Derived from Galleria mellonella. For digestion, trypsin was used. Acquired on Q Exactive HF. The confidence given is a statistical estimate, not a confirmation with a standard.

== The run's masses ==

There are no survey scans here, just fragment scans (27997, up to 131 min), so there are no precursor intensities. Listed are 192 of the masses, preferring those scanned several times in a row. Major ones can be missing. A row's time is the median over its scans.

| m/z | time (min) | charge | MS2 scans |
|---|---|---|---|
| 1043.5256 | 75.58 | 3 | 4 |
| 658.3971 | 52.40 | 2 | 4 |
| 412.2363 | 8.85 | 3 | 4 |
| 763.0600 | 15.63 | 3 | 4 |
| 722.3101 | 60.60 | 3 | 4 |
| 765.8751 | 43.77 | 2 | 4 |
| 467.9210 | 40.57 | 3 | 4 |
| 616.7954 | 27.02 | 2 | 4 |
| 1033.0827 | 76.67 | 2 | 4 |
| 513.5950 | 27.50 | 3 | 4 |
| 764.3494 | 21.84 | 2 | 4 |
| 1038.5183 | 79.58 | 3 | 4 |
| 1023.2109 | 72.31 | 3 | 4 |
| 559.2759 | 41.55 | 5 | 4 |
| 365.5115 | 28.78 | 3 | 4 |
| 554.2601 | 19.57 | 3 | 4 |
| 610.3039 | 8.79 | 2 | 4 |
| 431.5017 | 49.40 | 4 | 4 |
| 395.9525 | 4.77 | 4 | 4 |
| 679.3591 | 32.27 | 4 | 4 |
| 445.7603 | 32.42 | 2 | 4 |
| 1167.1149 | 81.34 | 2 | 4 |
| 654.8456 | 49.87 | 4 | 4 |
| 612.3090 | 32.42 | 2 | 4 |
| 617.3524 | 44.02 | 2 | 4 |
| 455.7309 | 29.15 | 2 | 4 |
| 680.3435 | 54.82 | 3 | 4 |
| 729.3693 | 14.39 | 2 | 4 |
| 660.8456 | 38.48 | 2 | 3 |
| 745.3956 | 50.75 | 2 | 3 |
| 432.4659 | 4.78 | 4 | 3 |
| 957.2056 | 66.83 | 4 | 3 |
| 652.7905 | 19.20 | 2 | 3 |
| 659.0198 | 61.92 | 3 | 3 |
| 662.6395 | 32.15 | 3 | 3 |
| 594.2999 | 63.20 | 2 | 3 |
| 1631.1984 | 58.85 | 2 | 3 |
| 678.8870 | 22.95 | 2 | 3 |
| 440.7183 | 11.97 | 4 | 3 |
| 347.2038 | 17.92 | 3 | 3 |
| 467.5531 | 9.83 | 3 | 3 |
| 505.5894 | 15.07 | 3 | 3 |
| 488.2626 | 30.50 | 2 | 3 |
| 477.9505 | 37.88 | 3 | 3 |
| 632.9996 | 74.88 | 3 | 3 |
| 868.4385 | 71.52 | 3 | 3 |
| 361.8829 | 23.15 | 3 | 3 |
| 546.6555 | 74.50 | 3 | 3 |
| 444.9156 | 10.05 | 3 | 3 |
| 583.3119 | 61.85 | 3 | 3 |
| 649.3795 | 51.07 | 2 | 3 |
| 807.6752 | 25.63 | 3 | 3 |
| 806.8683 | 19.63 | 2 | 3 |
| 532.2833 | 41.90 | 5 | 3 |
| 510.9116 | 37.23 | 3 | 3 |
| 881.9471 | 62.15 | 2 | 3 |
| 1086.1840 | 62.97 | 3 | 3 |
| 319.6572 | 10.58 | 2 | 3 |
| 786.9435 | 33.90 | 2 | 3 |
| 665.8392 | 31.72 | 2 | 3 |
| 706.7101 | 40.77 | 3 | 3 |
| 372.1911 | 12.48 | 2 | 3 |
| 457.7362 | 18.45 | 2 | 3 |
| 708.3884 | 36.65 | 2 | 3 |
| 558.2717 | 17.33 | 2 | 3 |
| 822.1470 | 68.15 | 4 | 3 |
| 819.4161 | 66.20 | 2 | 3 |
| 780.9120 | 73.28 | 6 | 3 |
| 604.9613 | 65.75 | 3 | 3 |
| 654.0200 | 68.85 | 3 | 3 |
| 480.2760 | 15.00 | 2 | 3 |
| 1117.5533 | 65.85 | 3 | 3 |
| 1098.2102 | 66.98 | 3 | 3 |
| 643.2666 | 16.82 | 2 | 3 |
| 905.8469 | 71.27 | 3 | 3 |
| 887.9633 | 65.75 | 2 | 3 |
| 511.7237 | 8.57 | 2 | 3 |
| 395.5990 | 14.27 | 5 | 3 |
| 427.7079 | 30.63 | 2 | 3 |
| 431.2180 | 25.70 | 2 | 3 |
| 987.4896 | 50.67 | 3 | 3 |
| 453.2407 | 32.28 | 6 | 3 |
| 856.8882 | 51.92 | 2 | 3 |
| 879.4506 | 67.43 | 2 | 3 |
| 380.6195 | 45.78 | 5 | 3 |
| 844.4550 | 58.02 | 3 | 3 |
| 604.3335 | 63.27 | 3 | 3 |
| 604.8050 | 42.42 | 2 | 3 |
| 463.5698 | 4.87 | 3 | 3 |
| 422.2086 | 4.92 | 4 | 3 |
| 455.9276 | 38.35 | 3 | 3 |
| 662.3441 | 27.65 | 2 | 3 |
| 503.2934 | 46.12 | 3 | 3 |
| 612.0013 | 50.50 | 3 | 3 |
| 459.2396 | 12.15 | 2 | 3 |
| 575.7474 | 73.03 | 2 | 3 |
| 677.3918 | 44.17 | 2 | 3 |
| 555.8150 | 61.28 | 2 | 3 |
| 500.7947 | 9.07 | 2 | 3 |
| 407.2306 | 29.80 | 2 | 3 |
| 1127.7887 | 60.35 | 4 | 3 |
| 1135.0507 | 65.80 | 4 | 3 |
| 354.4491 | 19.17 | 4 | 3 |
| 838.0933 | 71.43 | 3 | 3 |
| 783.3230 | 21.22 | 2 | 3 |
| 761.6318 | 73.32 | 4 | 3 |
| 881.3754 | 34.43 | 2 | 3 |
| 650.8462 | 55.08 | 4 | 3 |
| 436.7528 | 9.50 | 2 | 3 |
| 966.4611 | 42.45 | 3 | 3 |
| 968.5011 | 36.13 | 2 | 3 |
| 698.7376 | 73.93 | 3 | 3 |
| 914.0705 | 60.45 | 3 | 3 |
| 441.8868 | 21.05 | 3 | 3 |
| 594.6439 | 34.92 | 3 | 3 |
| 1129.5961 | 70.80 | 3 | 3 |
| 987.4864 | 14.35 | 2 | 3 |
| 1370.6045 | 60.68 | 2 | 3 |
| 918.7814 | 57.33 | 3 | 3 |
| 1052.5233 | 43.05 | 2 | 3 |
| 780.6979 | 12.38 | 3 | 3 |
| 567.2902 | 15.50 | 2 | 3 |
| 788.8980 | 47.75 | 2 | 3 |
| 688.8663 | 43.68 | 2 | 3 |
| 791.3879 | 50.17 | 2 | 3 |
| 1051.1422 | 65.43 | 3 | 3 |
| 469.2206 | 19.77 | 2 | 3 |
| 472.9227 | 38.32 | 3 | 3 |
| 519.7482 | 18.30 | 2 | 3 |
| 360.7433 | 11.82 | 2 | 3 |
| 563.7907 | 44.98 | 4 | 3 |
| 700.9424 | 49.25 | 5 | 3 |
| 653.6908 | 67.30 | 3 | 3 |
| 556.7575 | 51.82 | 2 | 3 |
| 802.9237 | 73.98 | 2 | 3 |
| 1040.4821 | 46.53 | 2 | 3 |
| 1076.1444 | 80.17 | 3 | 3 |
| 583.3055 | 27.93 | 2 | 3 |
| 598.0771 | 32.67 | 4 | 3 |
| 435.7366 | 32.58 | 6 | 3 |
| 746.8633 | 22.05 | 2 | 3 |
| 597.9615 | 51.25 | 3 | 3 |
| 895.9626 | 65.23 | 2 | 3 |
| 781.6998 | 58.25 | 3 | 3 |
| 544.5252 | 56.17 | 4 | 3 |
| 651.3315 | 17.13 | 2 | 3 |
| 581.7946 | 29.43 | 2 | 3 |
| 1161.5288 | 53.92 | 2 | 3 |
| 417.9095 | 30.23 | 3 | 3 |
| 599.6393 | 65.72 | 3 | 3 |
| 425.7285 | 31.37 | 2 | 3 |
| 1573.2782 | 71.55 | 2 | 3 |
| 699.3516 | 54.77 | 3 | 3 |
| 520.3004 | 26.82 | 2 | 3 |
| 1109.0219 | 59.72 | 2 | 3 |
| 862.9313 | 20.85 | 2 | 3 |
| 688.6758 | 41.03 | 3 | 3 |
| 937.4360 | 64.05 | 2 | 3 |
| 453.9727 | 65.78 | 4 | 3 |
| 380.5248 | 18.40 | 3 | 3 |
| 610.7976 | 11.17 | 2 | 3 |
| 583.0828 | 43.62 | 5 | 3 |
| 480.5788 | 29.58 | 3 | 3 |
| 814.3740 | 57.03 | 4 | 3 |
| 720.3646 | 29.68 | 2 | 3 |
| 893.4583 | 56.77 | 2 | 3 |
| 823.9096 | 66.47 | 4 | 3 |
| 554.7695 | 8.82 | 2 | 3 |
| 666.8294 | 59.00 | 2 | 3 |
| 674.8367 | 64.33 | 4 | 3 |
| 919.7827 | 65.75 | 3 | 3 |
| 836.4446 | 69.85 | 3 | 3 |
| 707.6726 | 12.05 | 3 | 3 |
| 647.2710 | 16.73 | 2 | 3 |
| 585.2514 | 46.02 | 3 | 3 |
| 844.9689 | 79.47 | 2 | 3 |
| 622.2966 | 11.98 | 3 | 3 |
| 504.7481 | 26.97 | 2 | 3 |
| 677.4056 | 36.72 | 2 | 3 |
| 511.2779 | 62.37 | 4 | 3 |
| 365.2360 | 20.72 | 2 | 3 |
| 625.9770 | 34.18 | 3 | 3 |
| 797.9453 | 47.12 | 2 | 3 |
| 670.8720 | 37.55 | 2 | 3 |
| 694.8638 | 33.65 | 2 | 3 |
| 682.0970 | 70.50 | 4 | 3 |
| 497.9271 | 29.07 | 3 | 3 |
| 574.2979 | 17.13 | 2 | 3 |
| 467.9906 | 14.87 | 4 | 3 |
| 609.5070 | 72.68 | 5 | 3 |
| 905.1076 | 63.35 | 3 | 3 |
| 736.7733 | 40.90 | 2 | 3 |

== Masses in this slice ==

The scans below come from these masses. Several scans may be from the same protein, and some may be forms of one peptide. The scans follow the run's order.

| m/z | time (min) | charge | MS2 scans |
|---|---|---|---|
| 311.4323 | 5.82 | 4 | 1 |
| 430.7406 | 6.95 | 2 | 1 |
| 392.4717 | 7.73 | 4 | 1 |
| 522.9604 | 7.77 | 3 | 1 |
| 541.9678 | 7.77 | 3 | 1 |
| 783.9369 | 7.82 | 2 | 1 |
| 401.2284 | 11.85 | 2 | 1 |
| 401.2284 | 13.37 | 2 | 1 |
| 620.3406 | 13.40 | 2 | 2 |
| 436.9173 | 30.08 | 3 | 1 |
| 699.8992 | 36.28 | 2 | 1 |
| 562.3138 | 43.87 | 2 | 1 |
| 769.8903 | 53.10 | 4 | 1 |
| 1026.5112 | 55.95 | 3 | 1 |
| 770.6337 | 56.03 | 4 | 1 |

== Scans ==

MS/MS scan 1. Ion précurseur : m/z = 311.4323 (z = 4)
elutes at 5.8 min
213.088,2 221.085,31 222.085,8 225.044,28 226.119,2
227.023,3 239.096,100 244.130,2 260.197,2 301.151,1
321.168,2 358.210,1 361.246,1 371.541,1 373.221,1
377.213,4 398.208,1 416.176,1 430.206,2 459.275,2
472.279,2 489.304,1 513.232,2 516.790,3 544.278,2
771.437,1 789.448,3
Peaks accounted for: 260.197 is y2 +LK, 361.246 is y3 +T, 489.304 is y4 +Q, 789.448 is y7 +GDK, 459.275 is y8^2 +K, 516.790 is y9^2 +D, 377.213 is y10^3 +P, 472.279 is y4-17, 771.437 is y7-18
Best hit: LPDKGDKQTLK
Posterior probability: 0.90
Protein: Apolipophorin isoform X1 (LOC113521068, A0A6J1X726)

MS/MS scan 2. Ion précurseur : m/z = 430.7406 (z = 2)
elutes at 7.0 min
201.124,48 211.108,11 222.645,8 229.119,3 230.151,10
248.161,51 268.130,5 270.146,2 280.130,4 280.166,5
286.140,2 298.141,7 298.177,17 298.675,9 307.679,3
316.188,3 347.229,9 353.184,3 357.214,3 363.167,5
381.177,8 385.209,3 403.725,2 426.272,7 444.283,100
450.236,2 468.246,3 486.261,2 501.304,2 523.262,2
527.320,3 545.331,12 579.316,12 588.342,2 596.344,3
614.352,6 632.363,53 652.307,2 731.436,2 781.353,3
Peaks accounted for: 248.161 is y2 +TK, 347.229 is y3 +V, 444.283 is y4 +P, 222.645 is y4^2, 545.331 is y5 +T, 632.363 is y6 +S, 731.436 is y7 +V, 229.119 is b2 +EV, 230.151 is y2-18, 426.272 is y4-18, 527.320 is y5-18, 614.352 is y6-18, 307.679 is y6-18^2, 357.214 is y7-18^2, 211.108 is b2-18, 298.141 is b3-18, 201.124 is a2, 268.130 is STP-18 internal, 280.166 is TPV-18 internal, 286.140 is STP internal, 298.177 is TPV internal, 385.209 is VSTP internal
Best hit: EVSTPVTK
Posterior probability: 0.99
Protein: Apolipophorin isoform X1 (LOC113521068, A0A6J1X726)

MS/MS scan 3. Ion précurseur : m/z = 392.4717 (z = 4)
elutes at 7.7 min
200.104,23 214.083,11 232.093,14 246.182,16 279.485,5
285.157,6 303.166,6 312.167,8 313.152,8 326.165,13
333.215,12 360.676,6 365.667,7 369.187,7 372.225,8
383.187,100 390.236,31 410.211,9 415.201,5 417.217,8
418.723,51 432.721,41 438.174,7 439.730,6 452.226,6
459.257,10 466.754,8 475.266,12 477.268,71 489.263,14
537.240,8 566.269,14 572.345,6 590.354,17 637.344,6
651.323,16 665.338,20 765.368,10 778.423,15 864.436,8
Peaks accounted for: 246.182 is y2 +VK, 333.215 is y3 +S, 390.236 is y4 +G, 477.268 is y5 +S, 590.354 is y6 +L, 200.104 is b2 +AQ, 651.323 is b6, 326.165 is b6^2, 765.368 is b7 +N, 383.187 is b7^2, 864.436 is b8 +V, 432.721 is b8^2, 489.263 is b9^2 +L, 372.225 is y4-18, 459.257 is y5-18, 572.345 is y6-18, 214.083 is SGS-18 internal, 232.093 is SGS internal, 438.174 is GEHN internal, 452.226 is KGEH internal
Best hit: AQKGEHNVLLSGSVK
Posterior probability: 0.99
Protein: Apolipophorin isoform X1 (LOC113521068, A0A6J1X726)

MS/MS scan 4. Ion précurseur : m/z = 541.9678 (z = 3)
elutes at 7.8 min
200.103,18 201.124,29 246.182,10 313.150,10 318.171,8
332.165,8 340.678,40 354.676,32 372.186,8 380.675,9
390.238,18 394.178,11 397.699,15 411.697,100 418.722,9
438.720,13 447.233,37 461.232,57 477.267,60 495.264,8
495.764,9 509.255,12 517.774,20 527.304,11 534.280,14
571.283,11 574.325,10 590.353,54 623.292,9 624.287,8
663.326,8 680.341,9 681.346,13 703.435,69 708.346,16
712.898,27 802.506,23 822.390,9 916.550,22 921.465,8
Against scan 3, this peptide measures about 57.02 Da heavier. Shared peaks include scan 3's b2, y2, y4, y5 and y6. Shifted by that mass, divided by the ion's charge: that scan's b6 to 708.346, b6^2 to 354.676, b7 to 822.390, b7^2 to 411.697, b8 to 921.465.
Peaks accounted for: 246.182 is y2 +VK, 390.238 is y4 +GS, 477.267 is y5 +S, 590.353 is y6 +L, 703.435 is y7 +L, 802.506 is y8 +V, 916.550 is y9 +N, 527.304 is y10^2 +H, 712.898 is y13^2 +K[Carbamidomethyl]GE, 200.103 is b2 +AQ, 571.283 is b5 +K[Carbamidomethyl]GE, 708.346 is b6 +H, 354.676 is b6^2, 822.390 is b7 +N, 411.697 is b7^2, 921.465 is b8 +V, 461.232 is b8^2, 517.774 is b9^2 +L, 509.255 is b9-17^2, 681.346 is b13-17^2, 201.124 is LS internal, 372.186 is K[Carbamidomethyl]GE internal
Best hit: AQK[Carbamidomethyl]GEHNVLLSGSVK
Posterior probability: 0.55
Close rivals: AQKGE[Carbamidomethyl]HNVLLSGSVK, probability 0.20
Localization is not certain.
Protein: Apolipophorin isoform X1 (LOC113521068, A0A6J1X726), if the peptide is right

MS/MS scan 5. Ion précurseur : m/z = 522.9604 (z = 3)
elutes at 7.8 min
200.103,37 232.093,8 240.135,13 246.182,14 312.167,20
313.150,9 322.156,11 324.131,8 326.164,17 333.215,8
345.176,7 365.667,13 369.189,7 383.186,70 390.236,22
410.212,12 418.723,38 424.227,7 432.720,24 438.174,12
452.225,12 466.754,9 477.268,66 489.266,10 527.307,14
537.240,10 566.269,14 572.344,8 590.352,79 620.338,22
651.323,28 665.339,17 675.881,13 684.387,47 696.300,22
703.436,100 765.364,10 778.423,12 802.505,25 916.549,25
The same neutral mass as scan 3, in a different charge state and at about the same time. The peaks in common include scan 3's b7^2, b8^2, b9^2, y2, y3, y4, y5 and y6.
Peaks accounted for: 246.182 is y2 +VK, 333.215 is y3 +S, 390.236 is y4 +G, 477.268 is y5 +S, 590.352 is y6 +L, 703.436 is y7 +L, 802.505 is y8 +V, 916.549 is y9 +N, 527.307 is y10^2 +H, 620.338 is y12^2 +GE, 684.387 is y13^2 +K, 200.103 is b2 +AQ, 651.323 is b6, 326.164 is b6^2, 765.364 is b7 +N, 383.186 is b7^2, 432.720 is b8^2 +V, 489.266 is b9^2 +L, 572.344 is y6-18, 675.881 is y13-17^2, 232.093 is SGS internal, 324.131 is GEH internal, 345.176 is LSGS internal, 438.174 is GEHN internal, 452.225 is KGEH internal
Best hit: AQKGEHNVLLSGSVK
Posterior probability: 0.99
Protein: Apolipophorin isoform X1 (LOC113521068, A0A6J1X726)

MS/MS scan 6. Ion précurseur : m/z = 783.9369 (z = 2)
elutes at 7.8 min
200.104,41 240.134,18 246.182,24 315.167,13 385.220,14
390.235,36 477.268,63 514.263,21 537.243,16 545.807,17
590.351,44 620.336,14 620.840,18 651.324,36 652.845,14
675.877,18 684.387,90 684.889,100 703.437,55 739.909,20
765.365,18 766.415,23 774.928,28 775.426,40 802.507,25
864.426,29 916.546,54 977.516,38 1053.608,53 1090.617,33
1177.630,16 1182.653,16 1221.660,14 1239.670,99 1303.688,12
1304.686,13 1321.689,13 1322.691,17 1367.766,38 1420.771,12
Same neutral mass as scan 5, at another charge and at about the same time. Recurring here: scan 5's y4, y5, y6, y7, y8, y9, y12^2 and y13^2.
Peaks accounted for: 246.182 is y2 +VK, 390.235 is y4 +GS, 477.268 is y5 +S, 590.351 is y6 +L, 703.437 is y7 +L, 802.507 is y8 +V, 916.546 is y9 +N, 1053.608 is y10 +H, 1182.653 is y11 +E, 1239.670 is y12 +G, 620.336 is y12^2, 1367.766 is y13 +K, 684.387 is y13^2, 200.104 is b2 +AQ, 385.220 is b4 +KG, 514.263 is b5 +E, 651.324 is b6 +H, 765.365 is b7 +N, 864.426 is b8 +V, 977.516 is b9 +L, 545.807 is b10^2 +L, 1177.630 is b11 +S, 1321.689 is b13 +GS, 1221.660 is y12-18, 675.877 is y13-17^2, 739.909 is y14-17^2, 1303.688 is b13-18, 774.928 is parent-18^2, 775.426 is parent-17^2, 315.167 is KGE internal, 620.840 is y12^2+i, 684.889 is y13^2+i, 1304.686 is b13-18+i, 1322.691 is b13+i
Best hit: AQKGEHNVLLSGSVK
Posterior probability: 0.99
Protein: Apolipophorin isoform X1 (LOC113521068, A0A6J1X726)

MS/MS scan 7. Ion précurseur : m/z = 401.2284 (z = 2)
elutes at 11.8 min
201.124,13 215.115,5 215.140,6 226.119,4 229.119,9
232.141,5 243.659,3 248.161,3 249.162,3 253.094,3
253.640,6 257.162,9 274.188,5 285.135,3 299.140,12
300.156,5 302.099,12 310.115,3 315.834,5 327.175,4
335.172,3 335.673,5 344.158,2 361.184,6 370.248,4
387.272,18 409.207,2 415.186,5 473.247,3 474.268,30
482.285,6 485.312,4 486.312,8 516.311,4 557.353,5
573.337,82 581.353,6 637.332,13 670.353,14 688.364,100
Peaks accounted for: 274.188 is y2 +VR, 387.272 is y3 +I, 516.311 is y4 +E, 573.337 is y5 +G, 688.364 is y6 +N[Deamidated], 229.119 is b2 +IN[Deamidated], 415.186 is b4 +GE, 257.162 is y2-17, 370.248 is y3-17, 670.353 is y6-18, 201.124 is a2, 300.156 is GEI internal, 302.099 is N[Deamidated]GE internal
Best hit: IN[Deamidated]GEIVR
Posterior probability: 0.99
Protein: Apolipophorin isoform X1 (LOC113521068, A0A6J1X726)

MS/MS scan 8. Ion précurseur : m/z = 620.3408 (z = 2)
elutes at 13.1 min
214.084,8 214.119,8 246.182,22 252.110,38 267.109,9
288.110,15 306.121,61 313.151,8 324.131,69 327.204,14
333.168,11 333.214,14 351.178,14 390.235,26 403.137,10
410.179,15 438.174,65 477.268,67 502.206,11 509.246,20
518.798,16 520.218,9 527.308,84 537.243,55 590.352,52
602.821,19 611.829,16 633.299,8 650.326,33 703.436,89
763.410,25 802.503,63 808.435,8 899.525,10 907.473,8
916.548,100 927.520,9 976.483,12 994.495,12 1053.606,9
Compared with scan 3, the neutral mass is about 327.19 Da lighter. The peaks in common include that scan's y2, y3, y4, y5 and y6. Moved by the same mass: scan 3's b6 to 324.131 (b3 here), b7 to 438.174 (b4 here), b8 to 537.243 (b5 here).
Peaks accounted for: 246.182 is y2 +VK, 333.214 is y3 +S, 390.235 is y4 +G, 477.268 is y5 +S, 590.352 is y6 +L, 703.436 is y7 +L, 802.503 is y8 +V, 916.548 is y9 +N, 1053.606 is y10 +H, 527.308 is y10^2, 324.131 is b3 +GEH, 438.174 is b4 +N, 537.243 is b5 +V, 650.326 is b6 +L, 763.410 is b7 +L, 907.473 is b9 +SG, 994.495 is b10 +S, 899.525 is y9-17, 518.798 is y10-17^2, 306.121 is b3-18, 520.218 is b5-17, 633.299 is b6-17, 976.483 is b10-18, 410.179 is a4, 509.246 is a5, 611.829 is parent-17^2, 214.119 is NV internal, 252.110 is HN internal, 267.109 is EH internal, 327.204 is NVL internal, 351.178 is HNV internal
Best hit: GEHNVLLSGSVK
Posterior probability: 0.99
Protein: Apolipophorin isoform X1 (LOC113521068, A0A6J1X726)

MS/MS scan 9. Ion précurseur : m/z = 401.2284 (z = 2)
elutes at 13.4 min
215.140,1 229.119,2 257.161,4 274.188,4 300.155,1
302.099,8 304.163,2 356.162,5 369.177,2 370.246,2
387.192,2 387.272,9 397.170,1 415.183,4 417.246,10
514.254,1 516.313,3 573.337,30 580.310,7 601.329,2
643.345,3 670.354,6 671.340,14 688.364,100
The same precursor as scan 7, but 2 min later. Recurring here: scan 7's b2, b4, y2, y3, y4, y5 and y6.
Peaks accounted for: 274.188 is y2 +VR, 387.272 is y3 +I, 516.313 is y4 +E, 573.337 is y5 +G, 688.364 is y6 +N[Deamidated], 229.119 is b2 +IN[Deamidated], 415.183 is b4 +GE, 257.161 is y2-17, 370.246 is y3-17, 670.354 is y6-18, 671.340 is y6-17, 397.170 is b4-18, 300.155 is GEI internal, 302.099 is N[Deamidated]GE internal
Best hit: IN[Deamidated]GEIVR
Posterior probability: 0.99
Protein: Apolipophorin isoform X1 (LOC113521068, A0A6J1X726)

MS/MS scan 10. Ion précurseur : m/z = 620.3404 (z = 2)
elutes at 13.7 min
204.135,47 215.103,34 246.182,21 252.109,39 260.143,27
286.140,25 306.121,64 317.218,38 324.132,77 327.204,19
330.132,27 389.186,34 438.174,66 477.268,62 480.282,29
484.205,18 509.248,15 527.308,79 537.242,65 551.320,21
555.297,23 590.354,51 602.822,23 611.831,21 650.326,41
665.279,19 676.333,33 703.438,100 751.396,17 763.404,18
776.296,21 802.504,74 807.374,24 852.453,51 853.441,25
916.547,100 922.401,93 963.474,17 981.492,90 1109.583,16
The same precursor as scan 8. Recurring here: that scan's b7, y2, y5, y6, y7, y8, y9 and y10^2.
Peaks accounted for: 246.182 is y2 +VK, 477.268 is y5 +SGS, 590.354 is y6 +L, 703.438 is y7 +L, 802.504 is y8 +V, 916.547 is y9 +N, 527.308 is y10^2 +H, 324.132 is b3 +GEH, 438.174 is b4 +N, 537.242 is b5 +V, 650.326 is b6 +L, 763.404 is b7 +L, 306.121 is b3-18, 509.248 is a5, 611.831 is parent-17^2, 252.109 is HN internal, 327.204 is NVL internal
Best hit: GEHNVLLSGSVK
Posterior probability: 0.99
Protein: Apolipophorin isoform X1 (LOC113521068, A0A6J1X726)
Apparently also in the isolation window: MKETAEAYLGK (2+), giving 204.135 is y2, 260.143 is b2, 317.218 is y3, 389.186 is b3, 480.282 is y4, 551.320 is y5, 751.396 is y7, 852.453 is y8, 981.492 is y9, 1109.583 is y10

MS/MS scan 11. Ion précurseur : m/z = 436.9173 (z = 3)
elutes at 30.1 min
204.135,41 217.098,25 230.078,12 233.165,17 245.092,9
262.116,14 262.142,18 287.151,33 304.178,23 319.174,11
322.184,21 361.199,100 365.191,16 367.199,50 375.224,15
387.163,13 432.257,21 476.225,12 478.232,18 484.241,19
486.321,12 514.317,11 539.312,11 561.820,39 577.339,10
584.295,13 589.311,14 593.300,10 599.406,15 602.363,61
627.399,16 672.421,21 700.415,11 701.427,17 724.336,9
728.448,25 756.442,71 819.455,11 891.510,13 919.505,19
Peaks accounted for: -
Best hit: none found

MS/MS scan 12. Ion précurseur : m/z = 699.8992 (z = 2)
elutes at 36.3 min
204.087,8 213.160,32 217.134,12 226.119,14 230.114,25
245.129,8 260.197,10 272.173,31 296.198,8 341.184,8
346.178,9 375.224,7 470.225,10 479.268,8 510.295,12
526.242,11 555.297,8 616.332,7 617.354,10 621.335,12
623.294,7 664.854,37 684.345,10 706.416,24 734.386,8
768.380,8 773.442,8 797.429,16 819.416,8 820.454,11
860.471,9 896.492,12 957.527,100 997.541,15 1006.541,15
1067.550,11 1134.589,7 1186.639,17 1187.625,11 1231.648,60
Peaks accounted for: 260.197 is y2 +LK, 375.224 is y3 +D, 617.354 is y5 +EL, 773.442 is y7 +GV, 860.471 is y8 +S, 957.527 is y9 +P, 479.268 is y9^2, 1186.639 is y11 +TQ, 213.160 is b2 +LV, 296.198 is b3-18, 341.184 is PSGV internal, 470.225 is PSGVE internal
Best hit: LVTQPSGVELDLK
Posterior probability: 0.99
Protein: Apolipophorin isoform X1 (LOC113521068, A0A6J1X726)

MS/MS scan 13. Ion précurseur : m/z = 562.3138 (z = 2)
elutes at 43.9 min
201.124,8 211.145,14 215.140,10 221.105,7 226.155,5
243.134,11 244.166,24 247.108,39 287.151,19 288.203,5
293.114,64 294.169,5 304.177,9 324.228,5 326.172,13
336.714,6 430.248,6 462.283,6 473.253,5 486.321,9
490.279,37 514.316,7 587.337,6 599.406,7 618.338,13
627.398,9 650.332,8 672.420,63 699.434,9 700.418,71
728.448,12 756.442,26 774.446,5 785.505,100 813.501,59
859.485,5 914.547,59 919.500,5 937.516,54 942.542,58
Peaks accounted for: 937.516 is y7, 490.279 is b4, 587.337 is b5 +P, 294.169 is b5^2, 700.418 is b6 +I, 813.501 is b7 +I, 942.542 is b8 +E, 293.114 is y2-18, 919.500 is y7-18, 473.253 is b4-17, 462.283 is a4, 672.420 is a6, 785.505 is a7, 914.547 is a8, 211.145 is PI internal, 215.140 is IE-28 internal, 243.134 is IE internal, 304.177 is FR internal, 324.228 is PII internal, 514.316 is FRPI internal
Best hit: SVFRPIIEY
Posterior probability: 0.99
Protein: Apolipophorin isoform X1 (LOC113521068, A0A6J1X726)

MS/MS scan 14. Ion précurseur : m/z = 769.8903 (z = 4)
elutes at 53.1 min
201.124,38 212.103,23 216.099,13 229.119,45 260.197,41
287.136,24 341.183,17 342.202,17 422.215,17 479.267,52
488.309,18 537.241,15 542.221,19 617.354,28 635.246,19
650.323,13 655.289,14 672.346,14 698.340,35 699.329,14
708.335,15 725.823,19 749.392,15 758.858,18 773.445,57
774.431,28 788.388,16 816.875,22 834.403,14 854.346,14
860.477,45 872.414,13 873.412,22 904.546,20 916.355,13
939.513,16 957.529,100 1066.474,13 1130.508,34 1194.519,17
Compared with scan 12, the neutral mass is about 1677.75 Da heavier. Shared peaks include scan 12's y2, y5, y7, y8, y9 and y9^2.
Peaks accounted for: 260.197 is y2 +LK, 488.309 is y4 +LD, 617.354 is y5 +E, 773.445 is y7 +GV, 860.477 is y8 +S, 957.529 is y9 +P, 479.267 is y9^2, 229.119 is b2 +ID, 342.202 is b3 +I, 939.513 is y9-18, 201.124 is a2, 212.103 is PN internal, 341.183 is PSGV internal, 422.215 is INGH internal, 542.221 is PNSNE internal
Best hit: IDIPNSNEC[Carbamidomethyl]VDINGHLVTQPSGVELDLK
Posterior probability: 0.90
Protein: Apolipophorin isoform X1 (LOC113521068, A0A6J1X726)

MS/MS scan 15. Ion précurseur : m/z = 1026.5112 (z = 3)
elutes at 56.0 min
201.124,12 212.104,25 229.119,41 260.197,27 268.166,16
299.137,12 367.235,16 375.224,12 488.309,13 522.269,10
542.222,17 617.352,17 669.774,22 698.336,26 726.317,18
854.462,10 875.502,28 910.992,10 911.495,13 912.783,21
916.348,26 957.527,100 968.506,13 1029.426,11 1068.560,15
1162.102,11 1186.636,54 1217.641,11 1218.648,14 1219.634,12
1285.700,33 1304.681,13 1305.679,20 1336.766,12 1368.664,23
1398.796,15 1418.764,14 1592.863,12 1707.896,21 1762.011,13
Relative to scan 14, this peptide measures about 0.98 Da heavier. Recurring here: that scan's b2, y2, y4, y5 and y9.
Peaks accounted for: 260.197 is y2 +LK, 375.224 is y3 +D, 488.309 is y4 +L, 617.352 is y5 +E, 957.527 is y9, 1186.636 is y11 +TQ, 1285.700 is y12 +V, 1398.796 is y13 +L, 1592.863 is y15 +GH, 1707.896 is y16 +N[Deamidated], 910.992 is y17^2 +I, 968.506 is y18^2 +D, 1368.664 is y25^2, 912.783 is y25^3, 229.119 is b2 +ID, 1068.560 is y10-17, 201.124 is a2, 212.104 is PN internal, 299.137 is PNS internal, 542.222 is PNSNE internal, 911.495 is y17^2+i
Best hit: IDIPNSNEC[Carbamidomethyl]VDIN[Deamidated]GHLVTQPSGVELDLK
Posterior probability: 0.98
Protein: Apolipophorin isoform X1 (LOC113521068, A0A6J1X726)

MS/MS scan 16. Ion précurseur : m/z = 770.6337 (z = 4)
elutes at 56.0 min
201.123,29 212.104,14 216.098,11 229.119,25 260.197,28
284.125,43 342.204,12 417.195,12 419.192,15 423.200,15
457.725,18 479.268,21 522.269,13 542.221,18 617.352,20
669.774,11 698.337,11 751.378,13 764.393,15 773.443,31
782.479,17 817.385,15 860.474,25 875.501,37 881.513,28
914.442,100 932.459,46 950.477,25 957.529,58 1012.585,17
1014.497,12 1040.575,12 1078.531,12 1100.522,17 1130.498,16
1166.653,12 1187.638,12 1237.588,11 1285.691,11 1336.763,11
Peaks accounted for: 260.197 is y2 +LK, 617.352 is y5 +ELD, 773.443 is y7 +GV, 860.474 is y8 +S, 957.529 is y9 +P, 479.268 is y9^2, 950.477 is y26^3, 229.119 is b2 +ID, 342.204 is b3 +I, 1100.522 is b20-18^2, 201.123 is a2, 423.200 is IN[Deamidated]GH internal, 542.221 is PNSNE internal
Best hit: IDIPNSNEC[Carbamidomethyl]VDIN[Deamidated]GHLVTQPSGVELDLK isolated at M+2
Posterior probability: 0.60
Close rivals: IDIPNSN[Deamidated]EC[Carbamidomethyl]VDINGHLVTQPSGVELDLK isolated at M+2, probability 0.15; IDIPN[Deamidated]SNEC[Carbamidomethyl]VDINGHLVTQPSGVELDLK isolated at M+2, probability 0.15
Protein: Apolipophorin isoform X1 (LOC113521068, A0A6J1X726)

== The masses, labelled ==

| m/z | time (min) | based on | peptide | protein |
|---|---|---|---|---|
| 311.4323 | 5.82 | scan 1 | LPDKGDKQTLK | Apolipophorin isoform X1 (A0A6J1X726) |
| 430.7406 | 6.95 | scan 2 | EVSTPVTK | Apolipophorin isoform X1 (A0A6J1X726) |
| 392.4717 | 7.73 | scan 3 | AQKGEHNVLLSGSVK | Apolipophorin isoform X1 (A0A6J1X726) |
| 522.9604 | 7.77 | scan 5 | AQKGEHNVLLSGSVK | Apolipophorin isoform X1 (A0A6J1X726) |
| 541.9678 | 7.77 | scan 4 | AQK[Carbamidomethyl]GEHNVLLSGSVK (uncertain) | Apolipophorin isoform X1 (A0A6J1X726), if the peptide is right |
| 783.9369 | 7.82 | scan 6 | AQKGEHNVLLSGSVK | Apolipophorin isoform X1 (A0A6J1X726) |
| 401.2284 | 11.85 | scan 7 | IN[Deamidated]GEIVR | Apolipophorin isoform X1 (A0A6J1X726) |
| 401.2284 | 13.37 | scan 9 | IN[Deamidated]GEIVR | Apolipophorin isoform X1 (A0A6J1X726) |
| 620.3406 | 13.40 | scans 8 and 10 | GEHNVLLSGSVK | Apolipophorin isoform X1 (A0A6J1X726) |
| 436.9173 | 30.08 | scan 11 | unknown | - |
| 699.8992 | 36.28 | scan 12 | LVTQPSGVELDLK | Apolipophorin isoform X1 (A0A6J1X726) |
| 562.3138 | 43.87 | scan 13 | SVFRPIIEY | Apolipophorin isoform X1 (A0A6J1X726) |
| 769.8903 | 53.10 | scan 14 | IDIPNSNEC[Carbamidomethyl]VDINGHLVTQPSGVELDLK | Apolipophorin isoform X1 (A0A6J1X726) |
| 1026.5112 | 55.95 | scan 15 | IDIPNSNEC[Carbamidomethyl]VDIN[Deamidated]GHLVTQPSGVELDLK | Apolipophorin isoform X1 (A0A6J1X726) |
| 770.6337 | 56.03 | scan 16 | IDIPNSNEC[Carbamidomethyl]VDIN[Deamidated]GHLVTQPSGVELDLK isolated at M+2 (uncertain) | Apolipophorin isoform X1 (A0A6J1X726) |

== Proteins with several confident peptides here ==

- Scans 1, 2, 3, 5, 6, 7, 8, 9, 10, 12, 13, 14, 15 and 16: 8 peptides of Apolipophorin isoform X1 (LOC113521068, A0A6J1X726). These scans cover residues 1096-1104, 1106-1131 and 1139-1181 of its 3305 residues. Scan 4 may belong here too.